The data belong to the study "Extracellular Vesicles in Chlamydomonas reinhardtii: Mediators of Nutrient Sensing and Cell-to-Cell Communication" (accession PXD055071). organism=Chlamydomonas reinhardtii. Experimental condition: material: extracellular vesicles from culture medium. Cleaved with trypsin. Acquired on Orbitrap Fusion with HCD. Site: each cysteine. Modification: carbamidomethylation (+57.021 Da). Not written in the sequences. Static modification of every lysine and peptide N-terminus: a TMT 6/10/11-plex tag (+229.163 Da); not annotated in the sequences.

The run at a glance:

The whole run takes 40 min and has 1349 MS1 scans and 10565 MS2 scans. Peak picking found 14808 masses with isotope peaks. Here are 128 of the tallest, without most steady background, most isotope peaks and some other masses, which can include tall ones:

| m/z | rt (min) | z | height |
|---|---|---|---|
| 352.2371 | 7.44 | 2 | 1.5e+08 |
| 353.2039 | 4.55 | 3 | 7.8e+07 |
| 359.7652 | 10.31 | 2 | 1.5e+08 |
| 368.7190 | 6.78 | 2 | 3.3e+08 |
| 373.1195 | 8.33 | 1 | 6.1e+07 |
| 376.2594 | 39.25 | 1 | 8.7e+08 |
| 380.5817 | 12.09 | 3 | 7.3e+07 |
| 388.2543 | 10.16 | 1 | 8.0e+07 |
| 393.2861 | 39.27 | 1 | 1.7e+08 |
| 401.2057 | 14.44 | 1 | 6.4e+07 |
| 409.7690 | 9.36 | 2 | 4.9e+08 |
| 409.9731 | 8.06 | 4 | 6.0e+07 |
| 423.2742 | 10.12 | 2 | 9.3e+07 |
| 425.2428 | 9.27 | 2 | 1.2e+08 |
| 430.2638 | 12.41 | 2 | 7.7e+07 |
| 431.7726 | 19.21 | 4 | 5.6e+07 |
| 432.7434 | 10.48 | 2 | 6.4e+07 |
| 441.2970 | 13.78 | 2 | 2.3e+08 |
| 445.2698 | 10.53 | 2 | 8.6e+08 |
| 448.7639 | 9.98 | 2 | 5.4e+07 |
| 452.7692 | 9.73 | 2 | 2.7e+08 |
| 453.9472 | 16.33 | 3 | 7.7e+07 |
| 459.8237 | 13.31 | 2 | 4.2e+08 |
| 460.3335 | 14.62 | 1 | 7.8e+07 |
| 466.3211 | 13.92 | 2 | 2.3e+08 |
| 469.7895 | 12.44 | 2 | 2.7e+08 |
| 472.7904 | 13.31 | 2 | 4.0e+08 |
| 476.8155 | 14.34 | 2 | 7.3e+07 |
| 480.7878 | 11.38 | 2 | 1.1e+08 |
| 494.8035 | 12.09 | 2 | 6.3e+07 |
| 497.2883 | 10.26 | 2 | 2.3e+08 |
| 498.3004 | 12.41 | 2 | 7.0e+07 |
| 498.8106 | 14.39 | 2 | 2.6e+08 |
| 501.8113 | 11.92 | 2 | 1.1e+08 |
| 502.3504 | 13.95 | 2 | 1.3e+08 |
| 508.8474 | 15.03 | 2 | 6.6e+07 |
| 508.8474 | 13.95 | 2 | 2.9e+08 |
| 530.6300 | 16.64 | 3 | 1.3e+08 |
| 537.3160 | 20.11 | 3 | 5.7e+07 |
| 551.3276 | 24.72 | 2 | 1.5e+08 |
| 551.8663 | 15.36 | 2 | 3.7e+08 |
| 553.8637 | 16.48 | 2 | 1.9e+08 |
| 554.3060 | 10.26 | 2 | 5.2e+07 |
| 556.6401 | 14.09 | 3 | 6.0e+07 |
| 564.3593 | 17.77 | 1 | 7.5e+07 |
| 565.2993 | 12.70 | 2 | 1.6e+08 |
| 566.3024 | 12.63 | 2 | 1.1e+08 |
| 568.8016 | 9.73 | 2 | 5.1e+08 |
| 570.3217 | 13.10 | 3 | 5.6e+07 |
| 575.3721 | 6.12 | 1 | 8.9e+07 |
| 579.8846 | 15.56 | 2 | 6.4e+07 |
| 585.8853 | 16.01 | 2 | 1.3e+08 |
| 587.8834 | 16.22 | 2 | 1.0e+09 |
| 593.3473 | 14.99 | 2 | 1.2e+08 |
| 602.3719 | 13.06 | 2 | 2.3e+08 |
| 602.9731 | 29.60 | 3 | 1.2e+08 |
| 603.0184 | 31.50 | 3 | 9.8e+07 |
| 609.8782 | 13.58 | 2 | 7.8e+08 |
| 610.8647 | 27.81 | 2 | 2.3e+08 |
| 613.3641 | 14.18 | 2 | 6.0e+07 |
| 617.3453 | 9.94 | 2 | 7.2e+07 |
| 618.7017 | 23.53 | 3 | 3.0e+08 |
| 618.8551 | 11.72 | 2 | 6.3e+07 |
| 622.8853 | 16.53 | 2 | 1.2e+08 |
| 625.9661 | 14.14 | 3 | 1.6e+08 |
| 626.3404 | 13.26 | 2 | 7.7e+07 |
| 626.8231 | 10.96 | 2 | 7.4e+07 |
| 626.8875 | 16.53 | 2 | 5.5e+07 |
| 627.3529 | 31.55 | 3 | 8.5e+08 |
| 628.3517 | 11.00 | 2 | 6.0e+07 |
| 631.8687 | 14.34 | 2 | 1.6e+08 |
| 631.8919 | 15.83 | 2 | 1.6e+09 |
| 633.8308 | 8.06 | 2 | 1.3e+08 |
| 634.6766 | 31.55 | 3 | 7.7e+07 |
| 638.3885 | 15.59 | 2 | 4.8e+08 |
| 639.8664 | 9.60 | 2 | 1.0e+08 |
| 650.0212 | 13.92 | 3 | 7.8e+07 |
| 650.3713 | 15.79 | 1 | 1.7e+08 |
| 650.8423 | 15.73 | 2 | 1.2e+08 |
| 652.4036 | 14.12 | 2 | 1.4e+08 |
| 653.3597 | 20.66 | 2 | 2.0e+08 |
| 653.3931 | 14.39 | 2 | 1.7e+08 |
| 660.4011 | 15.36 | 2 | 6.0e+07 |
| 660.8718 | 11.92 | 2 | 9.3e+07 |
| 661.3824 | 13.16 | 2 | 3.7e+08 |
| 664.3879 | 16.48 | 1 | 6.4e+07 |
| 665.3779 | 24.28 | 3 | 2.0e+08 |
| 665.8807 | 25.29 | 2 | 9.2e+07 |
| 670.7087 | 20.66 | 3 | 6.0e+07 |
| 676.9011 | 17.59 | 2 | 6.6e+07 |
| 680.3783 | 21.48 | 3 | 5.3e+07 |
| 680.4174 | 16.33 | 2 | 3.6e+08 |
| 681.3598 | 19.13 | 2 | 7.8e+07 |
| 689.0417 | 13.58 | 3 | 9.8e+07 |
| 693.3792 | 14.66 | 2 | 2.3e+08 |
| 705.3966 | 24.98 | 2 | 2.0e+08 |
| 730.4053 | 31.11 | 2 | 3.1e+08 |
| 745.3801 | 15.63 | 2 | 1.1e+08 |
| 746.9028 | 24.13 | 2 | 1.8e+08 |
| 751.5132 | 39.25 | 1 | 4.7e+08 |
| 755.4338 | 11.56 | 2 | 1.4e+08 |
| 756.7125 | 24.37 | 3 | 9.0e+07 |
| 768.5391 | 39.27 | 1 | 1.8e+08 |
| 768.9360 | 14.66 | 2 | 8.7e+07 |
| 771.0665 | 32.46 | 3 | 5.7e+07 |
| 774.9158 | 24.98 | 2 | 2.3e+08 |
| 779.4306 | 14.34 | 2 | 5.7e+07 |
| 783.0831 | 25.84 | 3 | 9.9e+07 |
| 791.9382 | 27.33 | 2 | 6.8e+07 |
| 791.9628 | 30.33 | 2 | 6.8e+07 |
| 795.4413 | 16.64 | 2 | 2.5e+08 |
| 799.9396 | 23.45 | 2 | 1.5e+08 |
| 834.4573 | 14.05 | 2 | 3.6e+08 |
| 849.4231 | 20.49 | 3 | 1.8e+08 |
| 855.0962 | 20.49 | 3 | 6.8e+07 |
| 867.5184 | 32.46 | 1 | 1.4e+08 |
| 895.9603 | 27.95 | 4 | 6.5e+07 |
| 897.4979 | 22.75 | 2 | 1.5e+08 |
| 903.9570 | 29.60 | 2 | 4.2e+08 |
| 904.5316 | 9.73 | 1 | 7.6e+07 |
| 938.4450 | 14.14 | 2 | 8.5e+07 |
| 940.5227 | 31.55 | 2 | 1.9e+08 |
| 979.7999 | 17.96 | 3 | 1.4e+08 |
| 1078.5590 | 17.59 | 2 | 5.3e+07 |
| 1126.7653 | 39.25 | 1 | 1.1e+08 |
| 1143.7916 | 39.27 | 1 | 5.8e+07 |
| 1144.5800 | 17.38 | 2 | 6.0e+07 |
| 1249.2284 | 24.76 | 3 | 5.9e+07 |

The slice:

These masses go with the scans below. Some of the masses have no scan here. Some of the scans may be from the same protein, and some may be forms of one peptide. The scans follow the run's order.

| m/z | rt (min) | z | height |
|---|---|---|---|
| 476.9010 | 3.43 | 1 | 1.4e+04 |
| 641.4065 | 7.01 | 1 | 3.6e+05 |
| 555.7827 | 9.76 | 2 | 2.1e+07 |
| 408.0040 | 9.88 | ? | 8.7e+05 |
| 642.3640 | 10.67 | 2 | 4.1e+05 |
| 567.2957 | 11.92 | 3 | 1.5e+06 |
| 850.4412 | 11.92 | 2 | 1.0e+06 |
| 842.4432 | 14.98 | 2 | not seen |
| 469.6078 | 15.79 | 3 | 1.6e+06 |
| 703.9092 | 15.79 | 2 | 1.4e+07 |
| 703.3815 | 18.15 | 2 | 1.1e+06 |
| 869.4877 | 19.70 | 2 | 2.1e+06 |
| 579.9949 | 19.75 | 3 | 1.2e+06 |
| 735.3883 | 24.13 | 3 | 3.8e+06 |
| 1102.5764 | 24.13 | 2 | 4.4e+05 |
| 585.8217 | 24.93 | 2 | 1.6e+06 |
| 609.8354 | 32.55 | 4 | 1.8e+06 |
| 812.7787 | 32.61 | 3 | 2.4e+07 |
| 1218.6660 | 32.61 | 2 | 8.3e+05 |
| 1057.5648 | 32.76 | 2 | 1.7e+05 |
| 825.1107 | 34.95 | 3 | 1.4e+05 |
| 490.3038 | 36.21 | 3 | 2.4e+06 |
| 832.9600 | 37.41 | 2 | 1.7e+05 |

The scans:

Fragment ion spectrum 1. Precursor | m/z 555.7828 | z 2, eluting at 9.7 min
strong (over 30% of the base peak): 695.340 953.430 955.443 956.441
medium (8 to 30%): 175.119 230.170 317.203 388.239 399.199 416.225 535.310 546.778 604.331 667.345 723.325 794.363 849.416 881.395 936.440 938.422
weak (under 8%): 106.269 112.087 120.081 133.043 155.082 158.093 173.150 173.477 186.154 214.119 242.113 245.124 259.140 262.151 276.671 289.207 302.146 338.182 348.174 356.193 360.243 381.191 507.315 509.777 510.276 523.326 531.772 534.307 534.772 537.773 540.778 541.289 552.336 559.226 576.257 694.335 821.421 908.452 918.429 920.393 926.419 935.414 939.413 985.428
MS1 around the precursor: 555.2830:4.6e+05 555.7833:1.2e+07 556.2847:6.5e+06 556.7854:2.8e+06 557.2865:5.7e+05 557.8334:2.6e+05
Labelled peaks:
112.09 immonium R-NH3
120.08 immonium F
133.04 immonium C(cam)
155.08 int(PG)
158.09 y1-NH3
175.12 y1
230.17 intact tag
242.11 int(PGS)
245.12 y2-NH3
262.15 y2
289.21 a1
302.15 y3-NH3
317.20 b1
360.24 a2
388.24 b2
399.20 y4-NH3
416.23 y4
507.32 a3
535.31 b3
546.78 prec-H2O^2+
559.23 y5-NH3
576.26 y5
667.35 a4
695.34 b4
723.33 y6
794.36 y7
821.42 a6
849.42 b6
908.45 a7
918.43 b7-H2O
936.44 b7
Hits:
1) SAFCPGSR 99%

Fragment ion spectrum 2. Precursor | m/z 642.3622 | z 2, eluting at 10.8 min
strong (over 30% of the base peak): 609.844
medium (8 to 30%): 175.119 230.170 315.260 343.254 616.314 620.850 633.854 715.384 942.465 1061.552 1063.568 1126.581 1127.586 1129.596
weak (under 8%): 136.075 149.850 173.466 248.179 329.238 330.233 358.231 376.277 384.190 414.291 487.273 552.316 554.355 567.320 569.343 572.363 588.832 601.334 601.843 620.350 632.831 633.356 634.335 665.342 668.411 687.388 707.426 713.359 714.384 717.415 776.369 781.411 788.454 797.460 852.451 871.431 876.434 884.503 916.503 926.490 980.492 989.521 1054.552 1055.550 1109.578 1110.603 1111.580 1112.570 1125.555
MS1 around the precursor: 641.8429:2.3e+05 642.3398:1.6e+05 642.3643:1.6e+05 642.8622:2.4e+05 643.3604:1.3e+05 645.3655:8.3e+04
Labelled peaks:
175.12 y1
230.17 intact tag
330.23 a1
358.23 b1
487.27 b2
552.32 y5-NH3
569.34 y5
616.31 b3
633.36 prec-H2O^2+
633.85 prec-NH3^2+
668.41 y6
687.39 a4
715.38 b4
797.46 y7
926.49 y8
Hits:
1) QEEVPPTVR 98%

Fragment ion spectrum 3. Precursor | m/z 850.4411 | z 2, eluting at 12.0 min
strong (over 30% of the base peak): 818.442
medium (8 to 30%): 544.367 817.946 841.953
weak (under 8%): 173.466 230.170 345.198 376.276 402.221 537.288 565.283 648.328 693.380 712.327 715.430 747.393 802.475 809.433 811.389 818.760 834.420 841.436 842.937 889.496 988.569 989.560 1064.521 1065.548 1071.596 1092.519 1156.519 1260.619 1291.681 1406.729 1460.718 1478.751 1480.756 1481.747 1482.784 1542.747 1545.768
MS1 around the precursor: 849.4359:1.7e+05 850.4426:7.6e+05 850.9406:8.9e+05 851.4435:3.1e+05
Labelled peaks:
230.17 intact tag
345.20 b1
376.28 y1
402.22 b2
537.29 a3
544.37 y3
565.28 b3
712.33 b4
715.43 y5
747.39 b5-CH4SO
802.48 y6
811.39 b5
818.44 prec-CH4SO^2+
834.42 b6-CH4SO
841.44 prec-H2O^2+
889.50 y7
988.57 y8
1071.60 y9-CH4SO
1092.52 b9-CH4SO
1156.52 b9
1291.68 y11-CH4SO
Hits:
1) DGYM[+15.9949]VSSGNPAK 99%

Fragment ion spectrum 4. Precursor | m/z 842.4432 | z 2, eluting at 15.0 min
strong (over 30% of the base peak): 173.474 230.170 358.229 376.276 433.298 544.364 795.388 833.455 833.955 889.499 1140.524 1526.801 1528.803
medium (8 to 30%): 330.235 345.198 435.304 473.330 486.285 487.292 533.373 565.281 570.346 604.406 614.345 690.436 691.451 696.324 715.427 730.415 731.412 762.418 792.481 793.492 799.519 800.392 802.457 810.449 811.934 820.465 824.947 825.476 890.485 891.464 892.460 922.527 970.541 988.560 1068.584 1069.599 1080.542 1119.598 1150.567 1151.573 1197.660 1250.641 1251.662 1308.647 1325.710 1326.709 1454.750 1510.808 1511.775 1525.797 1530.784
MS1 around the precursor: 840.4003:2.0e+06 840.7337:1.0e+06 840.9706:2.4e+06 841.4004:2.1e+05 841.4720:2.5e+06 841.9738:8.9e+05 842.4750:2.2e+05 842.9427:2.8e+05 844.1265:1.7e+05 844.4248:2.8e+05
Against scan 3, this peptide measures about 16.00 Da lighter. Recurring here: scan 3's b1, b3, y1, y3, y5, y6, y7 and y8. Shifted by that mass: that scan's b4 to 696.32, b5 to 795.39, b9 to 1140.52.
Labelled peaks:
230.17 intact tag
345.20 b1
376.28 y1
544.36 y3
565.28 b3
696.32 b4
715.43 y5
795.39 b5
802.46 y6
889.50 y7
970.54 y8-H2O
988.56 y8
1119.60 y9
1140.52 b9
Hits:
1) DGYMVSSGNPAK 99%

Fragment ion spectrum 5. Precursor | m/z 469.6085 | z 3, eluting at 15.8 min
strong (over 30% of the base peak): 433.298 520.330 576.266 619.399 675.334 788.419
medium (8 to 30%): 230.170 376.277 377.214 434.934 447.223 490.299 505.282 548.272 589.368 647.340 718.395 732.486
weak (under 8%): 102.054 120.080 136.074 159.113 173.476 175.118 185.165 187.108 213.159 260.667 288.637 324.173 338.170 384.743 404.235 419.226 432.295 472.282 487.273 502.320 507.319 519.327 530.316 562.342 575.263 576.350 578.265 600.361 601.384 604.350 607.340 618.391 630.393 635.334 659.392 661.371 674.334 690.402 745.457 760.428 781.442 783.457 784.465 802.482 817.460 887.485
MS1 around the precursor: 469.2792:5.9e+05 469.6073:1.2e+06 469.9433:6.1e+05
Labelled peaks:
102.05 immonium E
159.11 int(VS-CO)
185.17 int(VI-CO)
187.11 int(VS)
213.16 int(VI)
230.17 intact tag
260.67 y3^2+
376.28 y1
419.23 a2
433.30 y2
447.22 b2
502.32 y3-H2O
520.33 y3
548.27 a3
576.27 b3
601.38 y4-H2O
619.40 y4
647.34 a4
675.33 b4
732.49 y5
760.43 a5
788.42 b5
887.49 b6
Hits:
1) GCEVIVSGK 99%

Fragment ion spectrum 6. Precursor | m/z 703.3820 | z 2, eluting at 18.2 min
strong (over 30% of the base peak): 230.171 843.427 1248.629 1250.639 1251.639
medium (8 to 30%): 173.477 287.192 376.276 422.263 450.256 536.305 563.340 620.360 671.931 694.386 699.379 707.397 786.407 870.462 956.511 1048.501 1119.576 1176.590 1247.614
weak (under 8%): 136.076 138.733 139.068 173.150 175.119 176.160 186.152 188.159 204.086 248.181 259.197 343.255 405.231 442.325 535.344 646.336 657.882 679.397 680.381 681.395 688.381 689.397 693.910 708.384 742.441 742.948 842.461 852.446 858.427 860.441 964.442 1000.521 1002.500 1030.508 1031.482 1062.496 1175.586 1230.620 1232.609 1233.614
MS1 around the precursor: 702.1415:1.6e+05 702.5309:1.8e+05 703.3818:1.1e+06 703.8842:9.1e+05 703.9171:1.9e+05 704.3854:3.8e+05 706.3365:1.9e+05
Labelled peaks:
136.08 immonium Y
230.17 intact tag
259.20 a1
287.19 b1
376.28 y1
422.26 a2
450.26 b2
535.34 a3
536.31 y2
563.34 b3
620.36 b4
679.40 a5
694.39 prec-H2O^2+
699.38 y3
707.40 b5
786.41 y4
842.46 a6
843.43 y5
852.45 b6-H2O
870.46 b6
956.51 y6
1119.58 y7
Hits:
1) GYLGSYCK 99%

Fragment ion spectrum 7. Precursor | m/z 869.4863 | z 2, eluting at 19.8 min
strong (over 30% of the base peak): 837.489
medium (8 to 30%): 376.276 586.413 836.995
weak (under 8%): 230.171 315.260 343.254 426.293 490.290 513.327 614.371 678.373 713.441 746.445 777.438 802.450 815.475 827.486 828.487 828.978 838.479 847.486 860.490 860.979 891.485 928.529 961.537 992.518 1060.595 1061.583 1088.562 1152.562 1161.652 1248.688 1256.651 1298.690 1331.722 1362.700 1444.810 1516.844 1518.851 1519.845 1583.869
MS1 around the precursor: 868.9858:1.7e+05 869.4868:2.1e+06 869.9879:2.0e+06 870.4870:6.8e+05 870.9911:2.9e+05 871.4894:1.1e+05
Labelled peaks:
230.17 intact tag
315.26 a1
343.25 b1
376.28 y1
426.29 b2-CH4SO
490.29 b2
513.33 b3-CH4SO
586.41 y3
614.37 b4-CH4SO
678.37 b4
713.44 b5-CH4SO
746.45 y4
777.44 b5
827.49 b6-CH4SO
837.49 prec-CH4SO^2+
847.49 y5
860.49 prec-H2O^2+
860.98 prec-NH3^2+
891.49 b6
928.53 b7-CH4SO
961.54 y6
1060.60 y7
1088.56 b8-CH4SO
1152.56 b8
1161.65 y8
1248.69 y9
1331.72 y10-CH4SO
1362.70 b10
Hits:
1) LM[+15.9949]STVNTCPIK 99%

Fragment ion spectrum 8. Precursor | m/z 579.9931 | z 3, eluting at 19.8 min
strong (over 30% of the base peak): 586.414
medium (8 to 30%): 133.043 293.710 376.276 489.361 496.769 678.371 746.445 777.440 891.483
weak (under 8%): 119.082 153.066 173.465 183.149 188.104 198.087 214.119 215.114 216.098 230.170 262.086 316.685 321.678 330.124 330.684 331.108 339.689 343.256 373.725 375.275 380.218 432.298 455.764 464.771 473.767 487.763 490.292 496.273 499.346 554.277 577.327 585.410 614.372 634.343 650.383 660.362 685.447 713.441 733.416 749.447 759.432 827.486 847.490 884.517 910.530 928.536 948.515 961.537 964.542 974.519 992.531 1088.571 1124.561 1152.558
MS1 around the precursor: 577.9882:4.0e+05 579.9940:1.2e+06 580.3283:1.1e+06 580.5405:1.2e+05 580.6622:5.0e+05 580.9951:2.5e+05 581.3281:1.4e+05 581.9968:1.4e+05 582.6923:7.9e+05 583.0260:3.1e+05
The same neutral mass as scan 7, in a different charge state and at about the same time. Shared peaks include that scan's b5, b6, b8, y1, y3, y4, y5 and y6.
Labelled peaks:
133.04 immonium C(cam)
188.10 int(NT-CO)
198.09 int(NT-H2O)
214.12 int(VN)
216.10 int(NT)
230.17 intact tag
262.09 int(TC)
293.71 y3^2+
343.26 b1
373.73 y4^2+
376.28 y1
489.36 y2
490.29 b2
577.33 b3
586.41 y3
614.37 b4-CH4SO
660.36 b4-H2O
678.37 b4
713.44 b5-CH4SO
746.45 y4
749.45 a5
759.43 b5-H2O
777.44 b5
827.49 b6-CH4SO
847.49 y5
891.48 b6
928.54 b7-CH4SO
961.54 y6
964.54 a7
974.52 b7-H2O
992.53 b7
1088.57 b8-CH4SO
1124.56 a8
1152.56 b8
Hits:
1) LM[+15.9949]STVNTCPIK 99%

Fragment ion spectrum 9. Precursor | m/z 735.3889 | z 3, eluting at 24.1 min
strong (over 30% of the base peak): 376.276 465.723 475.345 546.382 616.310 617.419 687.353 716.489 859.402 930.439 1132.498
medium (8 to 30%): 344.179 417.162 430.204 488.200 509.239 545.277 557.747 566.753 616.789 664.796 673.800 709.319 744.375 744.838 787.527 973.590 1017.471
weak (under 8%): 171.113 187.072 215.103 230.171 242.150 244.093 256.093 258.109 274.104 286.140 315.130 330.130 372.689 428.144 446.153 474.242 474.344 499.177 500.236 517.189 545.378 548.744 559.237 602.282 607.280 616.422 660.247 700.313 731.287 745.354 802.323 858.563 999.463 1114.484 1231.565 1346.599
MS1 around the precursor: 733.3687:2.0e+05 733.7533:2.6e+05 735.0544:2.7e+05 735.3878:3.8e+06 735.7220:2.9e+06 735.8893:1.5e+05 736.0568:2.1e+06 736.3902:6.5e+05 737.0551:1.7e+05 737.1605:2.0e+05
Labelled peaks:
171.11 int(AV)
187.07 int(DA)
215.10 int(DV)
230.17 intact tag
242.15 int(AAV)
244.09 int(AGD)
256.09 int(DAS-H2O)
258.11 int(DAA)
274.10 int(DAS)
286.14 int(VDA)
315.13 int(AAGD)
330.13 int(DVD)
376.28 y1
417.16 int(SDVD)
474.24 b2
475.35 y2
545.28 b3
546.38 y3
616.31 b4
617.42 y4
687.35 b5
716.49 y5
744.38 b6
787.53 y6
858.56 y7
859.40 b7
930.44 b8
973.59 y8
999.46 b9-H2O
1017.47 b9
1114.48 b10-H2O
1132.50 b10
1231.57 b11
1346.60 b12
Hits:
1) DEAAAGDASDVDAAVAAVK 99%

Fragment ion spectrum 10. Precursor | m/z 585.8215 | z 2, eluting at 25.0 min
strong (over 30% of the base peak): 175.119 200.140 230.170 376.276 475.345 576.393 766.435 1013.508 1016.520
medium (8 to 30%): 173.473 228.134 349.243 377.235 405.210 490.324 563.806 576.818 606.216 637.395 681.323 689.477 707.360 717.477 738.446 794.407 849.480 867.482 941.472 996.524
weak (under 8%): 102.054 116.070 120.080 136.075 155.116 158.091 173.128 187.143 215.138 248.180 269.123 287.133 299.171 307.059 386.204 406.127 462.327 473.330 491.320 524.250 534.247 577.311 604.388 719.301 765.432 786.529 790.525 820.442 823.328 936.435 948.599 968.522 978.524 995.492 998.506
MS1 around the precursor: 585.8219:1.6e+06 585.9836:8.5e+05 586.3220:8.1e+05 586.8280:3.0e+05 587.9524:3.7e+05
Labelled peaks:
102.05 immonium E
120.08 immonium F
158.09 y1-NH3
175.12 y1
230.17 intact tag
287.13 y2-NH3
349.24 a1
377.24 b1
405.21 y3
462.33 a2
490.32 b2
534.25 y4
576.82 prec-H2O^2+
577.31 prec-NH3^2+
637.40 b3
681.32 y5
766.44 b4
794.41 y6
849.48 b5-H2O
867.48 b5
978.52 b6-H2O
996.52 b6
Hits:
1) FIFETER 99%

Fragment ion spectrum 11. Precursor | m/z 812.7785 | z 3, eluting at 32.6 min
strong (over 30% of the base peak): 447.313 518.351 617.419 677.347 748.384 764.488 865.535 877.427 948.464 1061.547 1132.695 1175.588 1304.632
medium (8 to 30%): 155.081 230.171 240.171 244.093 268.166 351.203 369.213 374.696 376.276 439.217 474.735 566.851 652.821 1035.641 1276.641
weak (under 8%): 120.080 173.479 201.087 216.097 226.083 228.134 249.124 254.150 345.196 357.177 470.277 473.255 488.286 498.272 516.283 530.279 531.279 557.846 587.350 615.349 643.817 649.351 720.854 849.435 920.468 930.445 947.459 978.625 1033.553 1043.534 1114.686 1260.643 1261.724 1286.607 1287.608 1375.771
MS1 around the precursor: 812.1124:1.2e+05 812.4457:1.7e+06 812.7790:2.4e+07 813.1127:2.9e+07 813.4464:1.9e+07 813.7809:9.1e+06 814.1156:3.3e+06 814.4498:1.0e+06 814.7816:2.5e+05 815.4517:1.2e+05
Labelled peaks:
120.08 immonium F
155.08 int(PG)
201.09 int(AE)
216.10 int(NE-CO)
226.08 int(NE-H2O)
228.13 int(IN)
230.17 intact tag
244.09 int(NE)
249.12 int(TF)
268.17 int(PGL)
345.20 b1
357.18 int(INE)
369.21 int(PGLT)
376.28 y1
447.31 y2
473.26 b2
516.28 int(PGLTF)
518.35 y3
530.28 b3
557.85 y9-H2O^2+
566.85 y9^2+
615.35 int(PGLTFV)
617.42 y4
649.35 a4
677.35 b4
748.38 b5
764.49 y5
849.44 a6
865.54 y6
877.43 b6
920.47 a7
930.45 b7-H2O
948.46 b7
978.63 y7
1033.55 a8
1035.64 y8
1043.53 b8-H2O
1061.55 b8
1114.69 y9-H2O
1132.70 y9
1175.59 b9
1276.64 a10
1287.61 b10-NH3
1304.63 b10
1375.77 y11
Hits:
1) DQGFAEAINEPGLTFVAAK 99%

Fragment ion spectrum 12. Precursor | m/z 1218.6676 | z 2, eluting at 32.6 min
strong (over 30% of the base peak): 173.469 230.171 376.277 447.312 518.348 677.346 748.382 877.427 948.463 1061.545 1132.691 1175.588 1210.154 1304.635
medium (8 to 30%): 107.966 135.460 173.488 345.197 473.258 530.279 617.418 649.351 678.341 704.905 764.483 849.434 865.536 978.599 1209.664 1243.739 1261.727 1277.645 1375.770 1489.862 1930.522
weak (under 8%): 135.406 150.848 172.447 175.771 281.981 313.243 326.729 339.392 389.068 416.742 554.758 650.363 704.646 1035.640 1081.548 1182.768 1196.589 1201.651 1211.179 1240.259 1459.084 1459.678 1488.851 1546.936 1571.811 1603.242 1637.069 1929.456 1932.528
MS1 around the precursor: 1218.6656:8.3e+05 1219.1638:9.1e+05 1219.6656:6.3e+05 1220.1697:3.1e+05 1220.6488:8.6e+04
Same neutral mass as scan 11, in a different charge state and at about the same time. Shared peaks include that scan's y2, y3, y4, y5, y6, y8, y9 and y11.
Labelled peaks:
230.17 intact tag
345.20 b1
376.28 y1
447.31 y2
473.26 b2
518.35 y3
530.28 b3
617.42 y4
649.35 a4
677.35 b4
748.38 b5
764.48 y5
849.43 a6
865.54 y6
877.43 b6
948.46 b7
1035.64 y8
1061.55 b8
1132.69 y9
1175.59 b9
1209.66 prec-H2O^2+
1210.15 prec-NH3^2+
1261.73 y10
1304.64 b10
1375.77 y11
1488.85 y12
1489.86 y12 isotope
Hits:
1) DQGFAEAINEPGLTFVAAK 99%

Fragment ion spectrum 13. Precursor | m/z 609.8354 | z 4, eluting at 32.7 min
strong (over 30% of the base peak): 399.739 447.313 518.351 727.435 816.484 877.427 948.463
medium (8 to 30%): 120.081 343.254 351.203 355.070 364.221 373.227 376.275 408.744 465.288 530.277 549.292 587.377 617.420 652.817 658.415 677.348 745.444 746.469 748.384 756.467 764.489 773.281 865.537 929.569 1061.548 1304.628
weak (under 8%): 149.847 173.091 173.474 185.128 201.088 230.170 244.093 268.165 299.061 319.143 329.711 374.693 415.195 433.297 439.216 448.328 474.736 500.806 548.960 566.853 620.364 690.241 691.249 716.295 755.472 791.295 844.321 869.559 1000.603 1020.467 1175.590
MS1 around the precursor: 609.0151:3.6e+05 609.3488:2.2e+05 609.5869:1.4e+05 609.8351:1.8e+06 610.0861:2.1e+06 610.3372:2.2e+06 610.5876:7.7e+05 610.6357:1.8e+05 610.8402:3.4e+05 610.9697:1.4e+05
The same neutral mass as scan 11, in a different charge state and at about the same time. Shared peaks include scan 11's b10, y1, y2, y3, y4, y5, y6 and y9^2+.
Labelled peaks:
120.08 immonium F
230.17 intact tag
268.17 int(PGL)
376.28 y1
447.31 y2
518.35 y3
530.28 b3
566.85 y9^2+
617.42 y4
677.35 b4
748.38 b5
764.49 y5
865.54 y6
877.43 b6
948.46 b7
1061.55 b8
1175.59 b9
1304.63 b10
Hits:
1) DQGFAEAINEPGLTFVAAK 99%

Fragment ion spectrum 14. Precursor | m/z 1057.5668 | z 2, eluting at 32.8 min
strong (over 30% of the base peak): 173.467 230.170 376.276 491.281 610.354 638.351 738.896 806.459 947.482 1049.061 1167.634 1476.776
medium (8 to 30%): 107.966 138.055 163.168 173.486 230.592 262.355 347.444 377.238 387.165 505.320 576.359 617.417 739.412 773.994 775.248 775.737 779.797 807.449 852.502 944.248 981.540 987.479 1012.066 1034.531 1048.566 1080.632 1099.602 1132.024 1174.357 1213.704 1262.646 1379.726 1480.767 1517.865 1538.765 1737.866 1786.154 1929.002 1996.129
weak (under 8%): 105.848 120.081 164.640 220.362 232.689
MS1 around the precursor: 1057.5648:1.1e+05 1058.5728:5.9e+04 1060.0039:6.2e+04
Labelled peaks:
120.08 immonium F
230.17 intact tag
376.28 y1
377.24 b1
491.28 b2
505.32 y2
576.36 y3
610.35 a3
638.35 b3
738.90 y11^2+
739.41 y4
852.50 y5
947.48 b6
981.54 y6
1034.53 b7
1048.57 prec-H2O^2+
1049.06 prec-NH3^2+
1080.63 y7
1167.63 y8
1262.65 b9
1379.73 y10
1476.78 y11
1538.77 b11
1737.87 y13
Hits:
1) FNFPPDSVELYAEK 99%

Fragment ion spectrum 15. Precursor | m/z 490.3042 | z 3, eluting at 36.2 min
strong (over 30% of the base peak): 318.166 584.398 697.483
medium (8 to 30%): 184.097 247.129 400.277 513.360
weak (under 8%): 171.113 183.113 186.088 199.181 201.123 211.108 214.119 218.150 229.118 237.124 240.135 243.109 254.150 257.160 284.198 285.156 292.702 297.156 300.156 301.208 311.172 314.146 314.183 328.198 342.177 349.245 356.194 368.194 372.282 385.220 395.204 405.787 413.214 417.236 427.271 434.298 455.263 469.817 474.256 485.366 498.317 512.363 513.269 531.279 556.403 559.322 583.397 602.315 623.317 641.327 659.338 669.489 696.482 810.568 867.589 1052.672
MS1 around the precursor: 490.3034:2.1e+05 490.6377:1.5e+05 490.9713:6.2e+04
Labelled peaks: none
Hits: none found

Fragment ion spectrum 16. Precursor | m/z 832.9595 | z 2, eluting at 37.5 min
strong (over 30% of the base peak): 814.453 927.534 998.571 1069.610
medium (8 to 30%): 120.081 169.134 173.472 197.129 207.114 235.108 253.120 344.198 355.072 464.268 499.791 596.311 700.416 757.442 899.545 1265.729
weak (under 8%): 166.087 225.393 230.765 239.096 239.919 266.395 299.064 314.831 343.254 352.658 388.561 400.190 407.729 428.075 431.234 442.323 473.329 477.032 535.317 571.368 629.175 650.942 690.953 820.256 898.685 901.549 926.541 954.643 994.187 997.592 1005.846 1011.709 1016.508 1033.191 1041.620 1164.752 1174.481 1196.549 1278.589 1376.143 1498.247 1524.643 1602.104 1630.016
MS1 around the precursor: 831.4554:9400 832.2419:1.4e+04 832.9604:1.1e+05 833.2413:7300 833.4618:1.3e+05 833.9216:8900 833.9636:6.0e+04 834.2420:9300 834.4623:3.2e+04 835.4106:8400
Labelled peaks:
120.08 immonium F
166.09 y1
169.13 int(PV-CO)
197.13 int(PV)
235.11 y2-H2O
253.12 y2
343.25 b1
344.20 int(PVF)
400.19 y3
431.23 int(PVFS)
442.32 b2
571.37 b3
596.31 y5
700.42 b4
757.44 b5
814.45 b6
899.55 a7
927.53 b7
998.57 b8
1041.62 a9
1069.61 b9
1265.73 b11
Hits:
1) LVEEGGLAAPVFSF 99%

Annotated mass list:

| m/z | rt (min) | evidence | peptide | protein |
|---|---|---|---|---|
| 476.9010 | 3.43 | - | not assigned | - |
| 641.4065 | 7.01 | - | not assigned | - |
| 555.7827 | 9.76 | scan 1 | SAFCPGSR | Uncharacterized protein (A8JEF5) |
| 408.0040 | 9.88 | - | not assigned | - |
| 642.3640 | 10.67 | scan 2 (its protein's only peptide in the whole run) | QEEVPPTVR | Phosphoglycerate dehydrogenase (A0A2K3DKU5) (rests on one peptide) |
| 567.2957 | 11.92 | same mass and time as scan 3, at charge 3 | DGYM[+15.9949]VSSGNPAK | 40S ribosomal protein S3 (A0A2K3E2C7) |
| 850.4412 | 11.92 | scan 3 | DGYM[+15.9949]VSSGNPAK | 40S ribosomal protein S3 (A0A2K3E2C7) |
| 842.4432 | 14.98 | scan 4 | DGYMVSSGNPAK | 40S ribosomal protein S3 (A0A2K3E2C7) |
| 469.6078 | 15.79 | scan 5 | GCEVIVSGK | 40S ribosomal protein S3 (A0A2K3E2C7) |
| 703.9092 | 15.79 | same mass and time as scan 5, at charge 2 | GCEVIVSGK | 40S ribosomal protein S3 (A0A2K3E2C7) |
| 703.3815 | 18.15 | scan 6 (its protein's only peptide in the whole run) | GYLGSYCK | Alpha-amylase (A0A2K3DGK5) (rests on one peptide) |
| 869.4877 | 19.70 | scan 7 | LM[+15.9949]STVNTCPIK | Uncharacterized protein (A8JEF5) |
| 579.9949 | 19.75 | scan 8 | LM[+15.9949]STVNTCPIK | Uncharacterized protein (A8JEF5) |
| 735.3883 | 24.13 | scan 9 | DEAAAGDASDVDAAVAAVK | Uncharacterized protein (A0A2K3DUQ0) |
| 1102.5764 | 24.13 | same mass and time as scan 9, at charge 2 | DEAAAGDASDVDAAVAAVK | Uncharacterized protein (A0A2K3DUQ0) |
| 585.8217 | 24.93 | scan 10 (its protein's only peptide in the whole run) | FIFETER | Serine/threonine protein phosphatase 2A regulatory subunit (A8HS05) (rests on one peptide) |
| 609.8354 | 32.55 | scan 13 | DQGFAEAINEPGLTFVAAK | Uncharacterized protein (A0A2K3DUQ0) |
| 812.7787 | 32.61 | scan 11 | DQGFAEAINEPGLTFVAAK | Uncharacterized protein (A0A2K3DUQ0) |
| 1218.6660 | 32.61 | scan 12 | DQGFAEAINEPGLTFVAAK | Uncharacterized protein (A0A2K3DUQ0) |
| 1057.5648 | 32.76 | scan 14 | FNFPPDSVELYAEK | 40S ribosomal protein S3 (A0A2K3E2C7) |
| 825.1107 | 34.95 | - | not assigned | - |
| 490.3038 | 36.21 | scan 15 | not assigned | - |
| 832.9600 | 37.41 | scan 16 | LVEEGGLAAPVFSF | Uncharacterized protein (A0A2K3DUQ0) |

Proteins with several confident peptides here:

- Scans 1, 7 and 8: 2 peptides of Uncharacterized protein (CHLRE_11g467725v5, A8JEF5). These scans cover residues 111-118 and 271-281 of its 430 residues.
- Scans 3, 4, 5 and 14: 3 peptides of 40S ribosomal protein S3 (CHLRE_02g102250v5, A0A2K3E2C7). These scans cover residues 34-47, 90-98 and 111-122 of its 187 residues.
- Scans 9, 11, 12, 13 and 16: 3 peptides of Uncharacterized protein (CHLRE_04g226850v5, A0A2K3DUQ0). These scans cover residues 161-179, 203-216 and 378-396 of its 578 residues.